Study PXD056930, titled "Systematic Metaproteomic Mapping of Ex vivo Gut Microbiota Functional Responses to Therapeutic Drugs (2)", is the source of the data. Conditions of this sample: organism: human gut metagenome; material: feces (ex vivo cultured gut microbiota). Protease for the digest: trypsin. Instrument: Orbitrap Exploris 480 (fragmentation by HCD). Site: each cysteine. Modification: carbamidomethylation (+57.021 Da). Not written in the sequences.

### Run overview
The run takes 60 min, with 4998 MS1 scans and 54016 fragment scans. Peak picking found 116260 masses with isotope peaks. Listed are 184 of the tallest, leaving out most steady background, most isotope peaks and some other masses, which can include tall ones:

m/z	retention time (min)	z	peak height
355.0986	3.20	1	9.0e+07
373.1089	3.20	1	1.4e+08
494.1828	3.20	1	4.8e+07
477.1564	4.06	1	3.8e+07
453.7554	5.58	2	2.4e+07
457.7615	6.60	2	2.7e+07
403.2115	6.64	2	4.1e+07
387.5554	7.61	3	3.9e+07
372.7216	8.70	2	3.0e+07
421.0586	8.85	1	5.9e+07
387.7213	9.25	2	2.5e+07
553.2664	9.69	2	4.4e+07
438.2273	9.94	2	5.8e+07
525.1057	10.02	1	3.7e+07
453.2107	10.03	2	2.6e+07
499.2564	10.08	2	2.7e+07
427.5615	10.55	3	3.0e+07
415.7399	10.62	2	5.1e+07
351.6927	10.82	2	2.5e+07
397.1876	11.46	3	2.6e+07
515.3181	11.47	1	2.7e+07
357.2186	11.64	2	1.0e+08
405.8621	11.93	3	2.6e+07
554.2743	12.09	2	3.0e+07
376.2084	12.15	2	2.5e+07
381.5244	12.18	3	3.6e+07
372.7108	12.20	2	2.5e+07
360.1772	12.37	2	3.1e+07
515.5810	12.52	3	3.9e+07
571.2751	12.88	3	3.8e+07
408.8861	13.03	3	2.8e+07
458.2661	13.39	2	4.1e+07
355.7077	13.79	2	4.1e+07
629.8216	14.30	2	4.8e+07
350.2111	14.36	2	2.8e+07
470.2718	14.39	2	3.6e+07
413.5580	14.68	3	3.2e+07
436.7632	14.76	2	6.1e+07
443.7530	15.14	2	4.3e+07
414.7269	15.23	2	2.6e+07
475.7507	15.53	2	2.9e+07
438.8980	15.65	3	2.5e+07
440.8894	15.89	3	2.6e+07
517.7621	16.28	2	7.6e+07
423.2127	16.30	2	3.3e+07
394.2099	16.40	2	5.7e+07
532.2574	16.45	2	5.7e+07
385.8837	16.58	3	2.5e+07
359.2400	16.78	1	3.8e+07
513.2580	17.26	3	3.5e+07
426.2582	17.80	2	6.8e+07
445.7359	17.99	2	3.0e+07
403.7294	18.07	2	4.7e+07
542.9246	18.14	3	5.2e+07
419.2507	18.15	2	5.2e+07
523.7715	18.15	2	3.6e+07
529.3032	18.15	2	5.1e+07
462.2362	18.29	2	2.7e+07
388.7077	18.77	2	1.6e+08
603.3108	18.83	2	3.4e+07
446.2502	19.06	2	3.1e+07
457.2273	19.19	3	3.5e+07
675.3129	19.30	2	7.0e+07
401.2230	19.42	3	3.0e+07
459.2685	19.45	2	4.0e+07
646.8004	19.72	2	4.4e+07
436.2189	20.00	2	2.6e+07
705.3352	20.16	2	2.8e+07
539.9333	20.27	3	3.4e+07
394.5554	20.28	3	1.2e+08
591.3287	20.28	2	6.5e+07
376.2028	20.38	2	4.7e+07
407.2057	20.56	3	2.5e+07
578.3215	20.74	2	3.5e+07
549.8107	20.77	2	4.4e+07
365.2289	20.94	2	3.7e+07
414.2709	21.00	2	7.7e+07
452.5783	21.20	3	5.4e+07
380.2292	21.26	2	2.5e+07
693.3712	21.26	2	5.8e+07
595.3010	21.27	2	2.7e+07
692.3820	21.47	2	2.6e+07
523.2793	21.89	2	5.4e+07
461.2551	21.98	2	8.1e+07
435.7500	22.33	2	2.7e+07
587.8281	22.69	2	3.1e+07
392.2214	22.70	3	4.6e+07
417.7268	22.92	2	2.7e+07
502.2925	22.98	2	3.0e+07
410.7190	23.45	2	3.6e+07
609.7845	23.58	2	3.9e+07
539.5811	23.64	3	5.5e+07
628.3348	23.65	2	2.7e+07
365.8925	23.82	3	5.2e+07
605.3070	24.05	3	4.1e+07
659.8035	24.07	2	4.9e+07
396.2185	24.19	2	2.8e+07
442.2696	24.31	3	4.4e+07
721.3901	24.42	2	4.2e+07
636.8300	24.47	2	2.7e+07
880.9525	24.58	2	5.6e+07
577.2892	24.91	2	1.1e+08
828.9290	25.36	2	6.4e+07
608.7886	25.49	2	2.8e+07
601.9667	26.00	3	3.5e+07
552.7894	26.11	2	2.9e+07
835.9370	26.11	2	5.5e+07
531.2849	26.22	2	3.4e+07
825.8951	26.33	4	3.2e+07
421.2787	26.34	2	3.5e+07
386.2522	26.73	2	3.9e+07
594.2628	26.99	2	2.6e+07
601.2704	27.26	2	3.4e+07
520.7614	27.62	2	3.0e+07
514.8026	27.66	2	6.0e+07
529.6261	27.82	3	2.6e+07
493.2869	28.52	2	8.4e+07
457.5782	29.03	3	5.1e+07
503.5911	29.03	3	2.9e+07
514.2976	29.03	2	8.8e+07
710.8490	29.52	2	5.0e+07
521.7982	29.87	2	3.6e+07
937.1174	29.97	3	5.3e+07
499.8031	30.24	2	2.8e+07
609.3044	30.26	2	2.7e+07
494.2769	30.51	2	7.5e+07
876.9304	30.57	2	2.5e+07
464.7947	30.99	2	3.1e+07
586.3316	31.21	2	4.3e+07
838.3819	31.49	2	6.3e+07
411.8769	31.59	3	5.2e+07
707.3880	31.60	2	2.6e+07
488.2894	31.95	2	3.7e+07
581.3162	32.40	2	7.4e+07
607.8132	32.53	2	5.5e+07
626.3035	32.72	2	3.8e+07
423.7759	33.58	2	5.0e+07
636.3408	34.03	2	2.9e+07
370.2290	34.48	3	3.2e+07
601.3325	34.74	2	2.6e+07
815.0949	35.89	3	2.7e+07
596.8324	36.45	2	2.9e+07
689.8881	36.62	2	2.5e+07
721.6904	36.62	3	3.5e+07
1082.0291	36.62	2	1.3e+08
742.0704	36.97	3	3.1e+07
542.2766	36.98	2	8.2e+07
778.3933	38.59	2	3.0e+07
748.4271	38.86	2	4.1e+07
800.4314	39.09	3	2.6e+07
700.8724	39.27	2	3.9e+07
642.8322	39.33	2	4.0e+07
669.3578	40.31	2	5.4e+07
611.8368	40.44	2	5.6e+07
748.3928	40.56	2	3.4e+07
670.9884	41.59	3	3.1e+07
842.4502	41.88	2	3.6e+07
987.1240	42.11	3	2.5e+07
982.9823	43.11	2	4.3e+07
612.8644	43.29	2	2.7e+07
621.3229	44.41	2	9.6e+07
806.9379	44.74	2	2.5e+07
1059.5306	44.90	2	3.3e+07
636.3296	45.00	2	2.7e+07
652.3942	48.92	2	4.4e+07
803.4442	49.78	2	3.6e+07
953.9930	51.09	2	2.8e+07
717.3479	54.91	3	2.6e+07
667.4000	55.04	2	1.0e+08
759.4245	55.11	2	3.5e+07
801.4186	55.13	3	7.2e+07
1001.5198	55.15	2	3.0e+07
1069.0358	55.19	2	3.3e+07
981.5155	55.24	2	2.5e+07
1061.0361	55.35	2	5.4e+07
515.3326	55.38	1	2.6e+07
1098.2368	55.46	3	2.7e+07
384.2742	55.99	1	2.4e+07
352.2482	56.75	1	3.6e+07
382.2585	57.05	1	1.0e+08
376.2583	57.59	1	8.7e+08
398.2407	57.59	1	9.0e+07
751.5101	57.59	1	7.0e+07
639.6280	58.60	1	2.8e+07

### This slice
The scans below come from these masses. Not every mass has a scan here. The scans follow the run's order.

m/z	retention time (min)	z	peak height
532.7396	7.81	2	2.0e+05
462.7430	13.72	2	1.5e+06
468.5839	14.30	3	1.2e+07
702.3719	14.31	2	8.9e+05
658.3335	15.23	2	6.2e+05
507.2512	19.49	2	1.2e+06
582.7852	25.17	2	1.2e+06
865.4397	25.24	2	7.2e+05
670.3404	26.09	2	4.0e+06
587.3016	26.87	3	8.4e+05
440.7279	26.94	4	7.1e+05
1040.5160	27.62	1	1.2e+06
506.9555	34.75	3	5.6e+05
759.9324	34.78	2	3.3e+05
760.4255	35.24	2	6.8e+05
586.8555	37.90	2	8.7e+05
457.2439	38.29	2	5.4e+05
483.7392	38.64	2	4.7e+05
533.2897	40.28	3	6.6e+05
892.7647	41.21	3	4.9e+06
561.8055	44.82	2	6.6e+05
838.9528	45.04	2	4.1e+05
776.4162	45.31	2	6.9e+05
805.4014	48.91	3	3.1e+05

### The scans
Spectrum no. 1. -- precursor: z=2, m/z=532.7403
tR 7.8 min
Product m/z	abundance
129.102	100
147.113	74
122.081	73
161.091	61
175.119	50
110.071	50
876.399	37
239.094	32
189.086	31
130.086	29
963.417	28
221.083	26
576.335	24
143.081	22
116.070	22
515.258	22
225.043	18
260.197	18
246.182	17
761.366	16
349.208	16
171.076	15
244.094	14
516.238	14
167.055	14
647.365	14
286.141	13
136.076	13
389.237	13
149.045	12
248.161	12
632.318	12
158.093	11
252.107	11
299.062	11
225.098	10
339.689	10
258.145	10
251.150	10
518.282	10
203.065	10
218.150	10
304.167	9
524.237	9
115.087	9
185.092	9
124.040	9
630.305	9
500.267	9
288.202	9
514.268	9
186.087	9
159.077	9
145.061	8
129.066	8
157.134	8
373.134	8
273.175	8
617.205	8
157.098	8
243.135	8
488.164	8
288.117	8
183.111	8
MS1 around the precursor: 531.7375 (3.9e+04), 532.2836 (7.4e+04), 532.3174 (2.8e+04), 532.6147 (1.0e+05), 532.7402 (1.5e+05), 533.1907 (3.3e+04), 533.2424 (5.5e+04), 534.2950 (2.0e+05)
Fragment ions:
m/z 147.113: y1 +K
m/z 260.197: y2 +I
m/z 389.237: y3 +E
m/z 518.282: y4 +E
m/z 632.318: y5 +N
m/z 761.366: y6 +E
m/z 876.399: y7 +D
m/z 963.417: y8 +S
m/z 189.086: b2 +TS
m/z 129.102: y1-H2O
m/z 130.086: y1-NH3
m/z 500.267: y4-H2O
m/z 171.076: b2-H2O
m/z 161.091: a2
m/z 373.134: internal ENE
m/z 488.164: internal DENE
Peptide candidates:
1. TSDENEEIK, 99%

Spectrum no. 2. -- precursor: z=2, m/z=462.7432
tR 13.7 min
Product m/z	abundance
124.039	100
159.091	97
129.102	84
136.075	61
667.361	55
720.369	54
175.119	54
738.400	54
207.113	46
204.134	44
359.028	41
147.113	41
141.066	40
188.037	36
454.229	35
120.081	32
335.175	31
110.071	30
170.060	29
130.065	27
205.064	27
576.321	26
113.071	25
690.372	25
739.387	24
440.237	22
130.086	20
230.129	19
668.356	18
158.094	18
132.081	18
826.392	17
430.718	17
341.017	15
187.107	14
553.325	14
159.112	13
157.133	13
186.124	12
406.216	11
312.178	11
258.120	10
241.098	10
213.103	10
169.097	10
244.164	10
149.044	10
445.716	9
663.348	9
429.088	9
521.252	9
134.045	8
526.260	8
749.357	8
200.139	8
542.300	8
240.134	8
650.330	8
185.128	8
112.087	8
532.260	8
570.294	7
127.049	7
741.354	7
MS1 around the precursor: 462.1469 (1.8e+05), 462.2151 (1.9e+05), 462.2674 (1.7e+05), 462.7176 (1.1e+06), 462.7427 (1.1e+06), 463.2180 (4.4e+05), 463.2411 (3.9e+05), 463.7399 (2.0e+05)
Fragment ions:
m/z 175.119: y1 +R
m/z 312.178: y2 +H
m/z 440.237: y3 +Q
m/z 553.325: y4 +I
m/z 667.361: y5 +N
m/z 738.400: y6 +A
m/z 258.120: b2 +WA
m/z 158.094: y1-NH3
m/z 650.330: y5-NH3
m/z 230.129: a2
m/z 454.229: precursor-NH3 2+
m/z 110.071: imm. H
m/z 112.087: imm. R-NH3
m/z 159.091: imm. W
Peptide candidates:
1. WANIQHR, 99%

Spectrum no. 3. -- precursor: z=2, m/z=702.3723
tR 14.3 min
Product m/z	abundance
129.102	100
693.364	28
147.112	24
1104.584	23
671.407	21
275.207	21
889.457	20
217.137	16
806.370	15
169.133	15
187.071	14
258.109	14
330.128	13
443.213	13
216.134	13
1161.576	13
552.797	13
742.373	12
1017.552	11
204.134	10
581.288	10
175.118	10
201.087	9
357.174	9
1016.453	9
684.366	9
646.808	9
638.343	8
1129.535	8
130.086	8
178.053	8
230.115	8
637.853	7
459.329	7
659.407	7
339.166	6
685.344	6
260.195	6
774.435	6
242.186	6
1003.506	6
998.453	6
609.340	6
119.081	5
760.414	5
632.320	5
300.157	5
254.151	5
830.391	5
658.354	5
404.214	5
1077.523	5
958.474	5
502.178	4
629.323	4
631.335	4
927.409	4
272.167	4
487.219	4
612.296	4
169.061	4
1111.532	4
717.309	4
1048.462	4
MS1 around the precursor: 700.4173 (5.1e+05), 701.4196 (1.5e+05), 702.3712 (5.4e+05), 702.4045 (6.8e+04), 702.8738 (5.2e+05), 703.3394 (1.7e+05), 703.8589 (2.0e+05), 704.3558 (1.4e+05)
Fragment ions:
m/z 147.112: y1 +K
m/z 275.207: y2 +K
m/z 459.329: y4 +AL
m/z 659.407: y6 +AE
m/z 774.435: y7 +D
m/z 889.457: y8 +D
m/z 1017.552: y9 +K
m/z 1104.584: y10 +S
m/z 552.797: y10 2+
m/z 609.340: y11 2+ +I
m/z 637.853: y12 2+ +G
m/z 187.071: b2 +EG
m/z 300.157: b3 +I
m/z 1016.453: b10
m/z 1129.535: b11 +L
m/z 629.323: b12 2+ +K
m/z 129.102: y1-H2O
m/z 130.086: y1-NH3
m/z 169.061: b2-H2O
m/z 612.296: b6-H2O
m/z 927.409: b9-H2O
m/z 1111.532: b11-H2O
m/z 693.364: precursor-H2O 2+
Peptide candidates:
1. EGISKDDAEALKK, 99%

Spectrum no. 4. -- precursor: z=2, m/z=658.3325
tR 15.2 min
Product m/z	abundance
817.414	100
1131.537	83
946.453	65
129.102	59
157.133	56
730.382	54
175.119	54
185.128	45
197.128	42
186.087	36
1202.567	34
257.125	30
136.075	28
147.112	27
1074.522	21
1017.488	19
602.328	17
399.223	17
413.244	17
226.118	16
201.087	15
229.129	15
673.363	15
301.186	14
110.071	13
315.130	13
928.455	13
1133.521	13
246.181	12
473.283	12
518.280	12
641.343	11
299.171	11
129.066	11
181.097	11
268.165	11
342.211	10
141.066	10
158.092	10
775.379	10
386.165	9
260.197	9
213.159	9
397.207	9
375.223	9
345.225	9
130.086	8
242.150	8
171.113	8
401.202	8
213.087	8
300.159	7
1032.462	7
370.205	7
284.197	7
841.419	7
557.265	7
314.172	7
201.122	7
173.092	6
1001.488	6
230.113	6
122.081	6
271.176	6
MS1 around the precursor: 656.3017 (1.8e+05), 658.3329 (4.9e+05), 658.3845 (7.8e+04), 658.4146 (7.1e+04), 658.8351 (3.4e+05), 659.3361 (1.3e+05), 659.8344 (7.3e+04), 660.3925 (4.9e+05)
Fragment ions:
m/z 175.119: y1 +R
m/z 345.225: y3 +AV
m/z 473.283: y4 +Q
m/z 602.328: y5 +E
m/z 673.363: y6 +A
m/z 730.382: y7 +G
m/z 817.414: y8 +S
m/z 946.453: y9 +E
m/z 1017.488: y10 +A
m/z 1074.522: y11 +G
m/z 1131.537: y12 +G
m/z 1202.567: y13 +A
m/z 185.128: b2 +IA
m/z 242.150: b3 +G
m/z 299.171: b4 +G
m/z 370.205: b5 +A
m/z 158.092: y1-NH3
m/z 928.455: y9-H2O
m/z 557.265: y12-H2O 2+
m/z 157.133: a2
m/z 271.176: a4
m/z 342.211: a5
m/z 129.066: internal AG
m/z 171.113: internal AV
m/z 173.092: internal AE-CO
m/z 186.087: internal AGG
m/z 201.087: internal AE
m/z 257.125: internal AGGA
m/z 315.130: internal GGAE
m/z 386.165: internal GAEQ
Peptide candidates:
1. IAGGAESGAEQAVR, 99%

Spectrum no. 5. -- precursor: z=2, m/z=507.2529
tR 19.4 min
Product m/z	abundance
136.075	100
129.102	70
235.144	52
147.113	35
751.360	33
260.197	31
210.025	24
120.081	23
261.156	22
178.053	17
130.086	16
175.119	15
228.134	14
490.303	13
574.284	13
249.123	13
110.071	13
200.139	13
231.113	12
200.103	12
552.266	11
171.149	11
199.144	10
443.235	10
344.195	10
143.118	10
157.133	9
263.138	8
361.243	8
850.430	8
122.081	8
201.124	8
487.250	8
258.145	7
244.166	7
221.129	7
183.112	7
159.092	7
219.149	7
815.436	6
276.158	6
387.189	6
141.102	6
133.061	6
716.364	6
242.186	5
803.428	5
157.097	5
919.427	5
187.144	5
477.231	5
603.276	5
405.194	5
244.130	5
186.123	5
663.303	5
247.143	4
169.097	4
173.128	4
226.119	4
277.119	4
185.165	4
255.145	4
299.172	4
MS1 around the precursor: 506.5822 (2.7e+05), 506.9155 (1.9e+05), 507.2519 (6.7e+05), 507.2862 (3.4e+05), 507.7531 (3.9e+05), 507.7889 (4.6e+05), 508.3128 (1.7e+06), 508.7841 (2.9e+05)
Fragment ions:
m/z 147.113: y1 +K
m/z 276.158: y2 +E
m/z 405.194: y3 +E
m/z 552.266: y4 +F
m/z 751.360: y6 +AQ
m/z 850.430: y7 +V
m/z 263.138: b2 +YV
m/z 129.102: y1-H2O
m/z 130.086: y1-NH3
m/z 258.145: y2-H2O
m/z 387.189: y3-H2O
m/z 663.303: y5-NH3
m/z 235.144: a2
m/z 299.172: internal VAQ
m/z 120.081: imm. F
m/z 136.075: imm. Y
Peptide candidates:
1. YVAQFEEK, 99%

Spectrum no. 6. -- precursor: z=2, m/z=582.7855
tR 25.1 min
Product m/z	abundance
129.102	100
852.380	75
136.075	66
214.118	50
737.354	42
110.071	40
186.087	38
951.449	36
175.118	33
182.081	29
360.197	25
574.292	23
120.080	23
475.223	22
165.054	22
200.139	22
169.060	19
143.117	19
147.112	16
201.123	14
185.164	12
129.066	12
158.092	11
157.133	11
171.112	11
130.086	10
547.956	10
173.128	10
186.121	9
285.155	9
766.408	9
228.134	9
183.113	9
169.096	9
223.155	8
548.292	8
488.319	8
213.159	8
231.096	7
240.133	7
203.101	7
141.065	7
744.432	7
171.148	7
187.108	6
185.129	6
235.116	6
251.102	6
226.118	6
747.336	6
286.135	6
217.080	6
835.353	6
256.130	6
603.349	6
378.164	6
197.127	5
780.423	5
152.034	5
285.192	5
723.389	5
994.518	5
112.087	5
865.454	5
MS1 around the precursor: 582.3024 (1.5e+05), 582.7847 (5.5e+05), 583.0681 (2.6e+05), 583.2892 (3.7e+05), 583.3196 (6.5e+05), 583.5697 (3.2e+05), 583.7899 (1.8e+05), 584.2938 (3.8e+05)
Fragment ions:
m/z 175.118: y1 +R
m/z 360.197: y3 +AN
m/z 475.223: y4 +D
m/z 574.292: y5 +V
m/z 737.354: y6 +Y
m/z 852.380: y7 +D
m/z 951.449: y8 +V
m/z 214.118: b3 +GGV
m/z 158.092: y1-NH3
m/z 835.353: y7-NH3
m/z 186.121: a3
m/z 378.164: internal VDY
m/z 112.087: imm. R-NH3
m/z 136.075: imm. Y
Peptide candidates:
1. GGVVDYVDANR, 99%

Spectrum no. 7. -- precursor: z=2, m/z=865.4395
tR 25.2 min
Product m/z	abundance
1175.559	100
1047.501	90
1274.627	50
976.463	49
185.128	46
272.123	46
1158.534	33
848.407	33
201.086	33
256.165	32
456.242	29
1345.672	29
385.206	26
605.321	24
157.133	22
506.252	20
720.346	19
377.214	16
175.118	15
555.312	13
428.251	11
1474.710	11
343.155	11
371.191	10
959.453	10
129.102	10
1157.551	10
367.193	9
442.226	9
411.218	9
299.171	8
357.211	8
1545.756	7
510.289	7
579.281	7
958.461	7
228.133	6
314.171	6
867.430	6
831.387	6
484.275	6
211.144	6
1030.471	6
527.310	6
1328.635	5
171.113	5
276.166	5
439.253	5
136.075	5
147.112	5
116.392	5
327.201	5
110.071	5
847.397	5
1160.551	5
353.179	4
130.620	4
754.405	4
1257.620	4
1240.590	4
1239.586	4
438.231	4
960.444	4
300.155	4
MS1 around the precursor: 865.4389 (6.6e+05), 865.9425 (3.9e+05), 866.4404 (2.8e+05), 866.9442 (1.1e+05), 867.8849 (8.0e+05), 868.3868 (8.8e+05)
Fragment ions:
m/z 175.118: y1 +R
m/z 276.166: y2 +T
m/z 377.214: y3 +T
m/z 506.252: y4 +E
m/z 605.321: y5 +V
m/z 720.346: y6 +D
m/z 848.407: y7 +Q
m/z 976.463: y8 +Q
m/z 1047.501: y9 +A
m/z 1175.559: y10 +Q
m/z 1274.627: y11 +V
m/z 1345.672: y12 +A
m/z 1474.710: y13 +E
m/z 1545.756: y14 +A
m/z 185.128: b2 +AL
m/z 256.165: b3 +A
m/z 385.206: b4 +E
m/z 456.242: b5 +A
m/z 555.312: b6 +V
m/z 754.405: b8 +QA
m/z 831.387: y7-NH3
m/z 958.461: y8-H2O
m/z 1030.471: y9-NH3
m/z 1157.551: y10-H2O
m/z 1158.534: y10-NH3
m/z 579.281: y10-H2O 2+
m/z 1328.635: y12-NH3
m/z 367.193: b4-H2O
m/z 438.231: b5-H2O
m/z 157.133: a2
m/z 357.211: a4
m/z 428.251: a5
m/z 171.113: internal AV
m/z 201.086: internal AE
m/z 228.133: internal VQ
m/z 272.123: internal AEA
m/z 299.171: internal AVQ
m/z 300.155: internal EAV
m/z 314.171: internal LAE
m/z 371.191: internal AEAV
Peptide candidates:
1. ALAEAVQAQQDVETTR, 99%

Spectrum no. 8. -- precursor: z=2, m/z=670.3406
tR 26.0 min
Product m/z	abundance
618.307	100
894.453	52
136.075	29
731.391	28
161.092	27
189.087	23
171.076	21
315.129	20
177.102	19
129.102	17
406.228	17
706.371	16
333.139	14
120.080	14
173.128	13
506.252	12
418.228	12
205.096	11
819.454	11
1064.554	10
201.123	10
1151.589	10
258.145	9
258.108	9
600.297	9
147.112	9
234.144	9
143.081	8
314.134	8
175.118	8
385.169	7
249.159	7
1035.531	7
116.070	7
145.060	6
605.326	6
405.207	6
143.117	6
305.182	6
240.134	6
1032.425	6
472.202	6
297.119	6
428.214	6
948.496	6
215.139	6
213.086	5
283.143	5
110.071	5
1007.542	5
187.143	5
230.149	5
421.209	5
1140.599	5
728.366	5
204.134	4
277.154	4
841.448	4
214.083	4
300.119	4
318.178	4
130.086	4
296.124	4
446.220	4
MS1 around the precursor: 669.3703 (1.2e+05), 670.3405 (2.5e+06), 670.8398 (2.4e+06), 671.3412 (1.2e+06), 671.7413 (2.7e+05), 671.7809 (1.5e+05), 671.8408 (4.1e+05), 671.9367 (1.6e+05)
Fragment ions:
m/z 147.112: y1 +K
m/z 234.144: y2 +S
m/z 305.182: y3 +A
m/z 406.228: y4 +T
m/z 618.307: y6 +PD
m/z 731.391: y7 +L
m/z 894.453: y8 +Y
m/z 1007.542: y9 +I
m/z 1064.554: y10 +G
m/z 1151.589: y11 +S
m/z 189.087: b2 +TS
m/z 333.139: b4 +SG
m/z 446.220: b5 +I
m/z 129.102: y1-H2O
m/z 130.086: y1-NH3
m/z 600.297: y6-H2O
m/z 171.076: b2-H2O
m/z 258.108: b3-H2O
m/z 315.129: b4-H2O
m/z 428.214: b5-H2O
m/z 161.092: a2
m/z 418.228: a5
m/z 145.060: internal SG
m/z 213.086: internal PD
m/z 240.134: internal SGI-H2O
m/z 249.159: internal IY-CO
m/z 258.145: internal SGI
m/z 277.154: internal IY
m/z 296.124: internal PDT-H2O
m/z 314.134: internal PDT
m/z 385.169: internal PDTA
m/z 421.209: internal SGIY
m/z 472.202: internal PDTAS
m/z 136.075: imm. Y
Peptide candidates:
1. TSSGIYLPDTASK, 99%

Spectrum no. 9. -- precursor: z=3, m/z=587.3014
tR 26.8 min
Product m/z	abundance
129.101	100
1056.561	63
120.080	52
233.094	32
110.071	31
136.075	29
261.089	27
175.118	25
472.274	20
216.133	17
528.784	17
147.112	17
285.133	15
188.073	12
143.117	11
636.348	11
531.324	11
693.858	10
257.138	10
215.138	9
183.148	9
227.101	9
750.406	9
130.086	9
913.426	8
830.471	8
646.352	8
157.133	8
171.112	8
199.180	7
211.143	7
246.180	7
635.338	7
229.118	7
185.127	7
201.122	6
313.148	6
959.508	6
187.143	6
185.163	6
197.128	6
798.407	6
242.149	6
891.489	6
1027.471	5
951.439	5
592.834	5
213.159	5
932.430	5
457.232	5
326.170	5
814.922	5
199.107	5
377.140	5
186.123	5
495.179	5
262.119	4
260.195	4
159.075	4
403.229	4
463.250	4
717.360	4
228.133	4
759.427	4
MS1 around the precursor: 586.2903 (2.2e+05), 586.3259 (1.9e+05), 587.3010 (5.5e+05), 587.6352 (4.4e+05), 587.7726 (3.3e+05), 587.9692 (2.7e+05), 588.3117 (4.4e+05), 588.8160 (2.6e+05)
Fragment ions:
m/z 175.118: y1 +R
m/z 403.229: y3 +LD
m/z 531.324: y4 +K
m/z 646.352: y5 +D
m/z 759.427: y6 +L
m/z 830.471: y7 +A
m/z 959.508: y8 +E
m/z 1056.561: y9 +P
m/z 528.784: y9 2+
m/z 592.834: y10 2+ +K
m/z 636.348: y11 2+ +S
m/z 693.858: y12 2+ +D
m/z 750.406: y13 2+ +I
m/z 814.922: y14 2+ +E
m/z 261.089: b2 +ME
m/z 233.094: a2
Peptide candidates:
1. MEIDSKPEALDKLDR, 99%
Apparently also in the isolation window: FNDYYPEVK (2+), giving y1 147.112, y2 246.180, b2 262.119, y4 472.274, y5 635.338, y7 913.426, y8 1027.471

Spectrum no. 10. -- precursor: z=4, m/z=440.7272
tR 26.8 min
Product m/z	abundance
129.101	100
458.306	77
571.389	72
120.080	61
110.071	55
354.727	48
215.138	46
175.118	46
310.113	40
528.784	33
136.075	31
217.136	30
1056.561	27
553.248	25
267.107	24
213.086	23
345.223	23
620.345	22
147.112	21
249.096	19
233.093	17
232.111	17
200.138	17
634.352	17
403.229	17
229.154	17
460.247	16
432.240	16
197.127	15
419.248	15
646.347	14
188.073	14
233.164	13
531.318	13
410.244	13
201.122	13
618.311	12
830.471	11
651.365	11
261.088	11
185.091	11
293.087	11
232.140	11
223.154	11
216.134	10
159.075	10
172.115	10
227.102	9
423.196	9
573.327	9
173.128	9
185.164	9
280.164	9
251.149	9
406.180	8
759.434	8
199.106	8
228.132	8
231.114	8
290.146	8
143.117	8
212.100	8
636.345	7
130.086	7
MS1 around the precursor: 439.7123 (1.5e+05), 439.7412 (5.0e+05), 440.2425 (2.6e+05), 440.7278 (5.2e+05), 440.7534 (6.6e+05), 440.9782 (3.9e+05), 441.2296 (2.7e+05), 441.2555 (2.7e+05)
Same neutral mass as scan 9, at another charge and at about the same time. Shared peaks include scan 9's y3, y4, y5, y6, y7, y9, y9 2+ and y11 2+.
Fragment ions:
m/z 175.118: y1 +R
m/z 290.146: y2 +D
m/z 403.229: y3 +L
m/z 531.318: y4 +K
m/z 646.347: y5 +D
m/z 759.434: y6 +L
m/z 830.471: y7 +A
m/z 1056.561: y9 +PE
m/z 528.784: y9 2+
m/z 636.345: y11 2+ +SK
m/z 261.088: b2 +ME
m/z 233.093: a2
Peptide candidates:
1. MEIDSKPEALDKLDR, 99%

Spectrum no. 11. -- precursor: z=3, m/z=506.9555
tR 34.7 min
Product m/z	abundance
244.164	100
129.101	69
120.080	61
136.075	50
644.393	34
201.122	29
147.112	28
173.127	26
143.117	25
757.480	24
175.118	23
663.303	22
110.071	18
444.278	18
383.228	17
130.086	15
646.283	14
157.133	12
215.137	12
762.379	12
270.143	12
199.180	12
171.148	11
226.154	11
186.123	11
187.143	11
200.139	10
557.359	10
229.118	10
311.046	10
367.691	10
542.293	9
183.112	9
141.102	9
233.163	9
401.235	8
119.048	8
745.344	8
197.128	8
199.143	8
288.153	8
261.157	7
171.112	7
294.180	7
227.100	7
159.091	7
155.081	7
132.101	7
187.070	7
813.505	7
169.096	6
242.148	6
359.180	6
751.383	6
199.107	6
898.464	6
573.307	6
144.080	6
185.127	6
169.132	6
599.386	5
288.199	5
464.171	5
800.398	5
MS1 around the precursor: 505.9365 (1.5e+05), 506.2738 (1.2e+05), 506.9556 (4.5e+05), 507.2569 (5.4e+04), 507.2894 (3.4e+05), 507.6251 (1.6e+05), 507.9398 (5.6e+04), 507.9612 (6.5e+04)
Fragment ions:
m/z 147.112: y1 +K
m/z 244.164: y2 +P
m/z 444.278: y4 +SI
m/z 557.359: y5 +I
m/z 644.393: y6 +S
m/z 757.480: y7 +L
m/z 200.139: b2 +AK
m/z 663.303: b6
m/z 762.379: b7 +V
m/z 129.101: y1-H2O
m/z 130.086: y1-NH3
m/z 226.154: y2-H2O
m/z 183.112: b2-NH3
m/z 646.283: b6-NH3
m/z 745.344: b7-NH3
m/z 270.143: internal SIS-H2O
m/z 288.153: internal SIS
m/z 401.235: internal LSIS
m/z 464.171: internal YENG
m/z 136.075: imm. Y
Peptide candidates:
1. AKYENGVLSISIPK, 99%

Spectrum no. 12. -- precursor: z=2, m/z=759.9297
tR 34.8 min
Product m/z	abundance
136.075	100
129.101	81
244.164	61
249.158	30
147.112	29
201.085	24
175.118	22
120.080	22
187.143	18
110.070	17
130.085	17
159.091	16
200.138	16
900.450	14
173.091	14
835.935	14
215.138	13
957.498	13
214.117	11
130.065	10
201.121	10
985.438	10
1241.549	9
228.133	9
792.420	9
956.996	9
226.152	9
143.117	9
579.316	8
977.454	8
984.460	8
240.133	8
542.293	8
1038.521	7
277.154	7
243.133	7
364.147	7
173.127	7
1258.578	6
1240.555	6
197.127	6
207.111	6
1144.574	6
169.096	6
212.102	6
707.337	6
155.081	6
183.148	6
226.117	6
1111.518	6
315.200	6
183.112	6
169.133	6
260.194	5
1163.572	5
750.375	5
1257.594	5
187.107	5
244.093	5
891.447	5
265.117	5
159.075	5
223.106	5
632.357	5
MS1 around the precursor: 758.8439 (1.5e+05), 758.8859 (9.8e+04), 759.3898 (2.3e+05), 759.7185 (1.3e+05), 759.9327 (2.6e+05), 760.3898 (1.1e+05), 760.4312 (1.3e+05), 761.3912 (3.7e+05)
Same neutral mass as scan 11, in a different charge state and at about the same time. The peaks in common include scan 11's b2, y1 and y2.
Fragment ions:
m/z 147.112: y1 +K
m/z 244.164: y2 +P
m/z 200.138: b2 +AK
m/z 129.101: y1-H2O
m/z 130.085: y1-NH3
m/z 183.112: b2-NH3
m/z 136.075: imm. Y
Peptide candidates:
1. AKYENGVLSISIPK, 60%

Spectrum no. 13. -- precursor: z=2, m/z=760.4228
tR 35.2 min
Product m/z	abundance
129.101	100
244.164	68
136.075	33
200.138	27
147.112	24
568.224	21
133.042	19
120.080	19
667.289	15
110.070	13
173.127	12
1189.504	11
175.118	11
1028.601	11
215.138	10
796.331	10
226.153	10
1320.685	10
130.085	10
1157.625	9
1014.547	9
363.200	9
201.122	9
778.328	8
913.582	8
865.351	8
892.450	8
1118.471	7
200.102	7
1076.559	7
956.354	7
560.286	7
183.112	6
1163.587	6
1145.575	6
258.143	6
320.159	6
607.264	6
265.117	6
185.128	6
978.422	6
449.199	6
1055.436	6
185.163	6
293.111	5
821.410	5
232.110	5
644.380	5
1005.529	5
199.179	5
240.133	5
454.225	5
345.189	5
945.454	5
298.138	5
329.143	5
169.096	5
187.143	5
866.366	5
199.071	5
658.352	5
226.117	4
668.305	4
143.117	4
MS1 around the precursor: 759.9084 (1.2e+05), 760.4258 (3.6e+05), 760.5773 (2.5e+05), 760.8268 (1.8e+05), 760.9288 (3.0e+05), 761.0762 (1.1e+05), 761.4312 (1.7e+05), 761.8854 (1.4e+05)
Relative to scan 11, the neutral mass is about 0.99 Da heavier. Shared peaks include scan 11's b2, y1 and y2.
Fragment ions:
m/z 147.112: y1 +K
m/z 244.164: y2 +P
m/z 913.582: y9
m/z 1028.601: y10 +N[+0.9840]
m/z 1157.625: y11 +E
m/z 1320.685: y12 +Y
m/z 200.138: b2 +AK
m/z 363.200: b3 +Y
m/z 607.264: b5 +EN[+0.9840]
m/z 1076.559: b10
m/z 1163.587: b11 +S
m/z 129.101: y1-H2O
m/z 130.085: y1-NH3
m/z 226.153: y2-H2O
m/z 183.112: b2-NH3
m/z 345.189: b3-H2O
m/z 945.454: b9-H2O
m/z 1145.575: b11-H2O
m/z 136.075: imm. Y
Peptide candidates:
1. AKYEN[+0.9840]GVLSISIPK, 95%

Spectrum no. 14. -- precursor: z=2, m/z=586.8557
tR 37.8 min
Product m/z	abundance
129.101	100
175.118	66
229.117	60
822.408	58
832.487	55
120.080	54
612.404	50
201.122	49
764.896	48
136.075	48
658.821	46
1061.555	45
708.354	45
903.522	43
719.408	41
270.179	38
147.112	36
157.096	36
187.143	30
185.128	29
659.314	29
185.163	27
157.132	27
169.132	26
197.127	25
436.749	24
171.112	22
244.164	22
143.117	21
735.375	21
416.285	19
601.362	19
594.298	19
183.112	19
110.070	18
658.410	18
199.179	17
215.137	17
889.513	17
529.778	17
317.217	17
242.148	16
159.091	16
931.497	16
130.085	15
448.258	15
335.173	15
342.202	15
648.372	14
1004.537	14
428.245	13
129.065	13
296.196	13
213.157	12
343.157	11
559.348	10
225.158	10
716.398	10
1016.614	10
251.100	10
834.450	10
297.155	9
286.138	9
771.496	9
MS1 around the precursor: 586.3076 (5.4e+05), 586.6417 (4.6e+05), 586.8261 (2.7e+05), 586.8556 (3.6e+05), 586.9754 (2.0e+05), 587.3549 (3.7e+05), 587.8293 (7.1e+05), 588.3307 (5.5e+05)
Fragment ions:
m/z 147.112: y1 +K
m/z 317.217: y3 +GL
m/z 416.285: y4 +V
m/z 612.404: y6 +PV
m/z 832.487: y8 +GY
m/z 903.522: y9 +A
m/z 1016.614: y10 +L
m/z 157.096: b2 +GV
m/z 270.179: b3 +L
m/z 130.085: y1-NH3
m/z 129.101: a2
m/z 242.148: internal LAG
m/z 296.196: internal PVV
m/z 136.075: imm. Y
Peptide candidates:
1. GVLAGYPVVGLK, 99%
Apparently also in the isolation window: IGDGIATVIGMK (2+), giving b2 171.112, b3 286.138, y3 335.173, b4 343.157, y4 448.258, y6 648.372, y7 719.408, y9 889.513, y10 1004.537, y11 1061.555

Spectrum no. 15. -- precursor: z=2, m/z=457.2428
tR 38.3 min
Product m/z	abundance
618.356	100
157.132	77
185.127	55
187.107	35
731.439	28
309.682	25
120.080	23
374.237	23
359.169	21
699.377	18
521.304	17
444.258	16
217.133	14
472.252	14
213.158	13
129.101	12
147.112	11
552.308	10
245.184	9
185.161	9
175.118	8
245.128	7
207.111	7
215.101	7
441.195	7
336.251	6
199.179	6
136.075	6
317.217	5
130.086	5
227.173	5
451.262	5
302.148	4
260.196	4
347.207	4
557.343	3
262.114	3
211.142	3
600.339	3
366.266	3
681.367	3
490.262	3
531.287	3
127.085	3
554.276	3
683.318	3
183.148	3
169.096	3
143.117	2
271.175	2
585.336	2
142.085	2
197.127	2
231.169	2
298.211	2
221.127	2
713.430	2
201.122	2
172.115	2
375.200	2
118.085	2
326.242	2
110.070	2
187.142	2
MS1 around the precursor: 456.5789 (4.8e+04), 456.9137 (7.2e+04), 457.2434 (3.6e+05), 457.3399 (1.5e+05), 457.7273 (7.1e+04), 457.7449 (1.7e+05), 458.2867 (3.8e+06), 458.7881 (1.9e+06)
Fragment ions:
m/z 175.118: y1 +R
m/z 451.262: y3 +YL
m/z 552.308: y4 +T
m/z 699.377: y5 +F
m/z 215.101: b2 +DV
m/z 271.175: y2-NH3
m/z 681.367: y5-H2O
m/z 187.107: a2
m/z 120.080: imm. F
m/z 136.075: imm. Y
Peptide candidates:
1. DVFTYLR, 85%

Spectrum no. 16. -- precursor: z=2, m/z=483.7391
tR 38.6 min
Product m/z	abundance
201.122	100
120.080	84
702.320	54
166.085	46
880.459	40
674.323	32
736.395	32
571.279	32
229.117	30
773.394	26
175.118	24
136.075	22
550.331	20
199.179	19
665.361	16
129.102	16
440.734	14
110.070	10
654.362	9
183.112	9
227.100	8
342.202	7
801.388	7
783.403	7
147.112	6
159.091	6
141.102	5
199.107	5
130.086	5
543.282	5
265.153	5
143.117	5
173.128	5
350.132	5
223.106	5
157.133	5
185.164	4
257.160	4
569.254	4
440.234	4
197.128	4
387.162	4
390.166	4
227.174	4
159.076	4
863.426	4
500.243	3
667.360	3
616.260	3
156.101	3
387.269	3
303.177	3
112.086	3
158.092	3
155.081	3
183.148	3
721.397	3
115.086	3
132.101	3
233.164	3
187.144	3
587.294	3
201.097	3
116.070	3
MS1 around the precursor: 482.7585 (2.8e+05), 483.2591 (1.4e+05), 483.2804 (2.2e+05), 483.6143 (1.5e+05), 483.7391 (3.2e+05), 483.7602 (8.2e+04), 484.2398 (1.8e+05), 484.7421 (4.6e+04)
Fragment ions:
m/z 166.085: y1 +F
m/z 265.153: y2 +V
m/z 387.162: b3 +DRD
m/z 500.243: b4 +I
m/z 571.279: b5 +A
m/z 702.320: b6 +M
m/z 801.388: b7 +V
m/z 543.282: a5
m/z 674.323: a6
m/z 773.394: a7
m/z 112.086: imm. R-NH3
m/z 120.080: imm. F
Peptide candidates:
1. DRDIAMVF, 95%

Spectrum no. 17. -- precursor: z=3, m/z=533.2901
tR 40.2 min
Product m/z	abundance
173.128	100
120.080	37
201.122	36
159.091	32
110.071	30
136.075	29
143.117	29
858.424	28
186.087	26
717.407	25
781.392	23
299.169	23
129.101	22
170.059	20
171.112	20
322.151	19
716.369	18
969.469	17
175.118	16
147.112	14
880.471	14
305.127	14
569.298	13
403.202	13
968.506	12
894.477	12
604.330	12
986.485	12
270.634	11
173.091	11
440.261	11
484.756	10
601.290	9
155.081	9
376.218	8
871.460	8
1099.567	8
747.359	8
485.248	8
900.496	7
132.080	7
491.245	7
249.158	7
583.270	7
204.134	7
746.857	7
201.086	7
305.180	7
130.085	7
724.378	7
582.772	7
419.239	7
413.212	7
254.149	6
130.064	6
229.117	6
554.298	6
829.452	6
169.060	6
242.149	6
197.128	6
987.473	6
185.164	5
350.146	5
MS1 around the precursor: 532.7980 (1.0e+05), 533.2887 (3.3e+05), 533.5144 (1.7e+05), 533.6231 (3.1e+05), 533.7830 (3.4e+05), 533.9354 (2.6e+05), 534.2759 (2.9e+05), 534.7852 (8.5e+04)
Fragment ions:
m/z 147.112: y1 +K
m/z 413.212: y3 +HE
m/z 601.290: y5 +ST
m/z 858.424: y8 +GSL
m/z 986.485: y9 +Q
m/z 1099.567: y10 +I
m/z 201.122: b2 +SL
m/z 129.101: y1-H2O
m/z 130.085: y1-NH3
m/z 173.128: a2
m/z 299.169: internal LGQ
m/z 110.071: imm. H
Peptide candidates:
1. SLLGQIQGSLSTHEK, 99%

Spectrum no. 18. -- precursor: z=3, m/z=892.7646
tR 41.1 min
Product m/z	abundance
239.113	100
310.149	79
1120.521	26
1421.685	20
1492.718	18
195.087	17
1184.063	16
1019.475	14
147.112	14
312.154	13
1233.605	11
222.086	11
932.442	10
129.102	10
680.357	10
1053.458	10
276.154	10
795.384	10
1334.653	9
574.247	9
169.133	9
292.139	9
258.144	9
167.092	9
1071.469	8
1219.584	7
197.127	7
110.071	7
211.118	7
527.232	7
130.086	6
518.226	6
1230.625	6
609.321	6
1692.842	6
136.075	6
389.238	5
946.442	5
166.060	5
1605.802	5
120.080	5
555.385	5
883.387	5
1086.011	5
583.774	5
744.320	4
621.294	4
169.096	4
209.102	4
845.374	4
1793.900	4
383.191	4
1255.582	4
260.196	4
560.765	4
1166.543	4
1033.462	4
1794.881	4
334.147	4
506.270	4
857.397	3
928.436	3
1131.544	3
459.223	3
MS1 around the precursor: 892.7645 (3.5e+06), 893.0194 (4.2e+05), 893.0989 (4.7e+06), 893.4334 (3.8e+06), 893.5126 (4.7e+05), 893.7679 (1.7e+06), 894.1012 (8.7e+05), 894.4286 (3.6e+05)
Fragment ions: -
Peptide candidates: none found

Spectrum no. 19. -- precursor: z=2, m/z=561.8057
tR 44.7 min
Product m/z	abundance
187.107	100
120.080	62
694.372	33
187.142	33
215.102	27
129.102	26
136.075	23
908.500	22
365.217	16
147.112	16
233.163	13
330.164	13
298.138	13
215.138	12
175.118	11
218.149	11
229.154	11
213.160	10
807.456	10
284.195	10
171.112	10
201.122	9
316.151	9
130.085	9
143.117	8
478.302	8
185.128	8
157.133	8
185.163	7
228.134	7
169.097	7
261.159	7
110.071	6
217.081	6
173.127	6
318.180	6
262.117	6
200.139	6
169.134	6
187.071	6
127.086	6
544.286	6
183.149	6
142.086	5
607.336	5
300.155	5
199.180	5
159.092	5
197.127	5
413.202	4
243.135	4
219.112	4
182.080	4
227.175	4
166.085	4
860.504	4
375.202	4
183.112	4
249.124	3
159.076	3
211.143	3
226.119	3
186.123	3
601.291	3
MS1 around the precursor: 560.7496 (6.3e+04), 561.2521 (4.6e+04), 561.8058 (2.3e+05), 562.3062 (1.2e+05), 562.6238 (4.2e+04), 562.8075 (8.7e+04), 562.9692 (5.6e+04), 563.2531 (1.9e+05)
Fragment ions:
m/z 147.112: y1 +K
m/z 218.149: y2 +A
m/z 365.217: y3 +F
m/z 478.302: y4 +L
m/z 607.336: y5 +E
m/z 694.372: y6 +S
m/z 807.456: y7 +I
m/z 908.500: y8 +T
m/z 215.102: b2 +DV
m/z 316.151: b3 +T
m/z 129.102: y1-H2O
m/z 130.085: y1-NH3
m/z 200.139: y2-H2O
m/z 201.122: y2-NH3
m/z 298.138: b3-H2O
m/z 187.107: a2
m/z 187.142: internal TI-CO
m/z 197.127: internal TI-H2O
m/z 215.138: internal TI
m/z 217.081: internal SE
m/z 219.112: internal FA
m/z 233.163: internal LF-CO
m/z 261.159: internal LF
m/z 330.164: internal ISE
m/z 120.080: imm. F
Peptide candidates:
1. DVTISELFAK, 99%

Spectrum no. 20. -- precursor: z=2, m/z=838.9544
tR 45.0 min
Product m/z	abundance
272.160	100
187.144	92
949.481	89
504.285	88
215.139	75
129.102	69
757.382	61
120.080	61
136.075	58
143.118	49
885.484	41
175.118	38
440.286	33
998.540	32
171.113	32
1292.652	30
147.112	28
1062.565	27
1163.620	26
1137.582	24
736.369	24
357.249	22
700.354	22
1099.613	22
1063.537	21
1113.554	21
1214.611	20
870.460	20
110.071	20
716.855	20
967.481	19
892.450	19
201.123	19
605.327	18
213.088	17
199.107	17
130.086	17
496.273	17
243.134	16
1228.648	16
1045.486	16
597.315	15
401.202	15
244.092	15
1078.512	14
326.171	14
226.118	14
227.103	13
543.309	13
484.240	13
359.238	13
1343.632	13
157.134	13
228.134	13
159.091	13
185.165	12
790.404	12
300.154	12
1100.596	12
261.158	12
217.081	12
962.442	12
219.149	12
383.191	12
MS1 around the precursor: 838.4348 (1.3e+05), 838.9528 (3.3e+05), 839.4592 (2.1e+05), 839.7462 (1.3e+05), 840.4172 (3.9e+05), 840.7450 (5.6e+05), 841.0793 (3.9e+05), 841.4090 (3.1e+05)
Fragment ions:
m/z 147.112: y1 +K
m/z 504.285: y4 +PM[+15.9949]I
m/z 605.327: y5 +T
m/z 736.369: y6 +M
m/z 892.450: y8 +GV
m/z 949.481: y9 +G
m/z 1062.565: y10 +L
m/z 1163.620: y11 +T
m/z 1292.652: y12 +E
m/z 215.139: b2 +TL
m/z 272.160: b3 +G
m/z 129.102: y1-H2O
m/z 130.086: y1-NH3
m/z 440.286: y4-CH4SO
m/z 885.484: y9-CH4SO
m/z 1099.613: y11-CH4SO
m/z 1228.648: y12-CH4SO
m/z 496.273: b5-H2O
m/z 597.315: b6-H2O
m/z 187.144: a2
m/z 228.134: internal LGG
m/z 300.154: internal GIE
m/z 401.202: internal GIET
Peptide candidates:
1. TLGIETLGGVMTPM[+15.9949]IK, 95%

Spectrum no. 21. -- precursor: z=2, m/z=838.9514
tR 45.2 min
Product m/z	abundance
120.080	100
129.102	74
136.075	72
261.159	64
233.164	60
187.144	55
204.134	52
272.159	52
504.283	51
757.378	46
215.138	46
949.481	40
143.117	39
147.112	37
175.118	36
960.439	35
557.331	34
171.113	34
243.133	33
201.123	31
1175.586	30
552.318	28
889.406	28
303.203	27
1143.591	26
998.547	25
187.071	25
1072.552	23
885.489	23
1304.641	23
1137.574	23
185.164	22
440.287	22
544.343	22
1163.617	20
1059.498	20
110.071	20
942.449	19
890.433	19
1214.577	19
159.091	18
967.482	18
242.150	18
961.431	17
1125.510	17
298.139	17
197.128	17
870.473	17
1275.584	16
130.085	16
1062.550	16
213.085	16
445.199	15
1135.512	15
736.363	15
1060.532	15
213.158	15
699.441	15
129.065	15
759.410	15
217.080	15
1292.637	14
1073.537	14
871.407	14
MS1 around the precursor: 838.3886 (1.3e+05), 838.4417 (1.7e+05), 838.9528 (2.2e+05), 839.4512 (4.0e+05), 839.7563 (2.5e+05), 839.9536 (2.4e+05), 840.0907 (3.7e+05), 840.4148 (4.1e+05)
The same precursor as scan 20 and at about the same time. Shared peaks include that scan's b3, y1, y4, y6, y9, y10, y11 and y12.
Fragment ions:
m/z 147.112: y1 +K
m/z 504.283: y4 +PM[+15.9949]I
m/z 736.363: y6 +MT
m/z 949.481: y9 +GGV
m/z 1062.550: y10 +L
m/z 1163.617: y11 +T
m/z 1292.637: y12 +E
m/z 215.138: b2 +TL
m/z 272.159: b3 +G
m/z 1072.552: b11
m/z 129.102: y1-H2O
m/z 130.085: y1-NH3
m/z 440.287: y4-CH4SO
m/z 197.128: b2-H2O
m/z 187.144: a2
Peptide candidates:
1. TLGIETLGGVMTPM[+15.9949]IK, 90%
2. TLGIETLGGVMTP[+15.9949]MIK, 5%
The doubt is over which residue is modified.

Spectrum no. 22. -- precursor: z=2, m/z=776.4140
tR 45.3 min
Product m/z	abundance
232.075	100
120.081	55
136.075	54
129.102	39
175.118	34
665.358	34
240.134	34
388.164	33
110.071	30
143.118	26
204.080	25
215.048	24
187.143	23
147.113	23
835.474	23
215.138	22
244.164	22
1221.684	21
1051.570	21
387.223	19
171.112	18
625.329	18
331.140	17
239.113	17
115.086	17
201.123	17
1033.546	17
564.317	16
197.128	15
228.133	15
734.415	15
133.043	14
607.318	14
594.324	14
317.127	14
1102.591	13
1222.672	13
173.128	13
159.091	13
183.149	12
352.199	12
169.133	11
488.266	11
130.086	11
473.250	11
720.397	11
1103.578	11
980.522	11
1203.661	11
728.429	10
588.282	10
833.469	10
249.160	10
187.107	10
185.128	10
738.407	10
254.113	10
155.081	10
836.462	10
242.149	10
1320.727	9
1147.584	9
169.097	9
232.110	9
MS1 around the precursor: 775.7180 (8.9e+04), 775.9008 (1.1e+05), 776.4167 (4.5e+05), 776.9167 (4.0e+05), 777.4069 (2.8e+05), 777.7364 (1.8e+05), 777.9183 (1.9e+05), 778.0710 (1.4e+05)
Fragment ions:
m/z 387.223: y4
m/z 488.266: y5 +T
m/z 625.329: y6 +H
m/z 738.407: y7 +I
m/z 980.522: y9 +EI
m/z 1051.570: y10 +A
m/z 1221.684: y12 +GI
m/z 1320.727: y13 +V
m/z 232.075: b2 +AC
m/z 331.140: b3 +V
m/z 388.164: b4 +G
m/z 215.138: y2-H2O
m/z 607.318: y6-H2O
m/z 720.397: y7-H2O
m/z 833.469: y8-H2O
m/z 1033.546: y10-H2O
m/z 1203.661: y12-H2O
m/z 1147.584: b11-H2O
m/z 204.080: a2
m/z 242.149: internal GIA
m/z 317.127: internal CVG
m/z 110.071: imm. H
m/z 133.043: imm. C(cam)
Peptide candidates:
1. ACVGIAEIIHTPGTI, 99%

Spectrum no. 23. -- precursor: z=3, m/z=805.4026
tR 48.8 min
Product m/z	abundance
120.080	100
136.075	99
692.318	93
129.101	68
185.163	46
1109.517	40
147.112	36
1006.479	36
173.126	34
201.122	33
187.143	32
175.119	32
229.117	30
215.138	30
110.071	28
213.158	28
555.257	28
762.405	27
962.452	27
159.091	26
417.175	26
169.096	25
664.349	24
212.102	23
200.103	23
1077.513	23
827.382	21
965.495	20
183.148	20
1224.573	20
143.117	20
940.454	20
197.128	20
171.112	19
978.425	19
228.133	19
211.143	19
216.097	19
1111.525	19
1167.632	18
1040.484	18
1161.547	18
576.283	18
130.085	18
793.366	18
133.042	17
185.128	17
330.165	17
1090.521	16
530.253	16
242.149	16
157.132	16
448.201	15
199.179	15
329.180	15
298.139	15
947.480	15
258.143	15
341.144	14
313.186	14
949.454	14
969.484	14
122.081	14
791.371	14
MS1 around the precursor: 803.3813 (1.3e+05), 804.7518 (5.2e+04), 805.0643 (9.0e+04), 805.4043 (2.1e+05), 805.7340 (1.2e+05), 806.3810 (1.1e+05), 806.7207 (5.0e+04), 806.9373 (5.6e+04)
Fragment ions:
m/z 147.112: y1 +K
m/z 448.201: y4 +GDE
m/z 298.139: y5 2+ +F
m/z 692.318: y6 +P
m/z 962.452: y9 +GNV
m/z 1090.521: y10 +Q
m/z 1161.547: y11 +A
m/z 213.158: b2 +LV
m/z 827.382: b8
m/z 940.454: b9 +L
m/z 129.101: y1-H2O
m/z 130.085: y1-NH3
m/z 258.143: y2-H2O
m/z 185.163: a2
m/z 313.186: internal LAQ
m/z 417.175: internal PFGD
m/z 120.080: imm. F
Peptide candidates:
1. LVDDSPEALAQLAQGNVPFGDEK at M+1, 98%

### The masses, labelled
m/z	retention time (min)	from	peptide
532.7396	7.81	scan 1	TSDENEEIK
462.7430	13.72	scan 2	WANIQHR
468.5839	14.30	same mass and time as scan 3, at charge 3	EGISKDDAEALKK
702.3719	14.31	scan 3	EGISKDDAEALKK
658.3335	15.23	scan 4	IAGGAESGAEQAVR
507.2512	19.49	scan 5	YVAQFEEK
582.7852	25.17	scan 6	GGVVDYVDANR
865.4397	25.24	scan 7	ALAEAVQAQQDVETTR
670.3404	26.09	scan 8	TSSGIYLPDTASK
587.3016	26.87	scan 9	MEIDSKPEALDKLDR
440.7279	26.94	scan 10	MEIDSKPEALDKLDR
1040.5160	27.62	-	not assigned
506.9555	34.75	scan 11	AKYENGVLSISIPK
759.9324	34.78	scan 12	AKYENGVLSISIPK (uncertain)
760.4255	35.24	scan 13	AKYEN[+0.9840]GVLSISIPK
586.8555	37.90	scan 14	GVLAGYPVVGLK
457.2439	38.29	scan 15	DVFTYLR
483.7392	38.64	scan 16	DRDIAMVF
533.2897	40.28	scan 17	SLLGQIQGSLSTHEK
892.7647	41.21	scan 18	not assigned
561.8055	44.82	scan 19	DVTISELFAK
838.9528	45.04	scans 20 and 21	TLGIETLGGVMTPM[+15.9949]IK
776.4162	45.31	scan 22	ACVGIAEIIHTPGTI
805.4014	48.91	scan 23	LVDDSPEALAQLAQGNVPFGDEK at M+1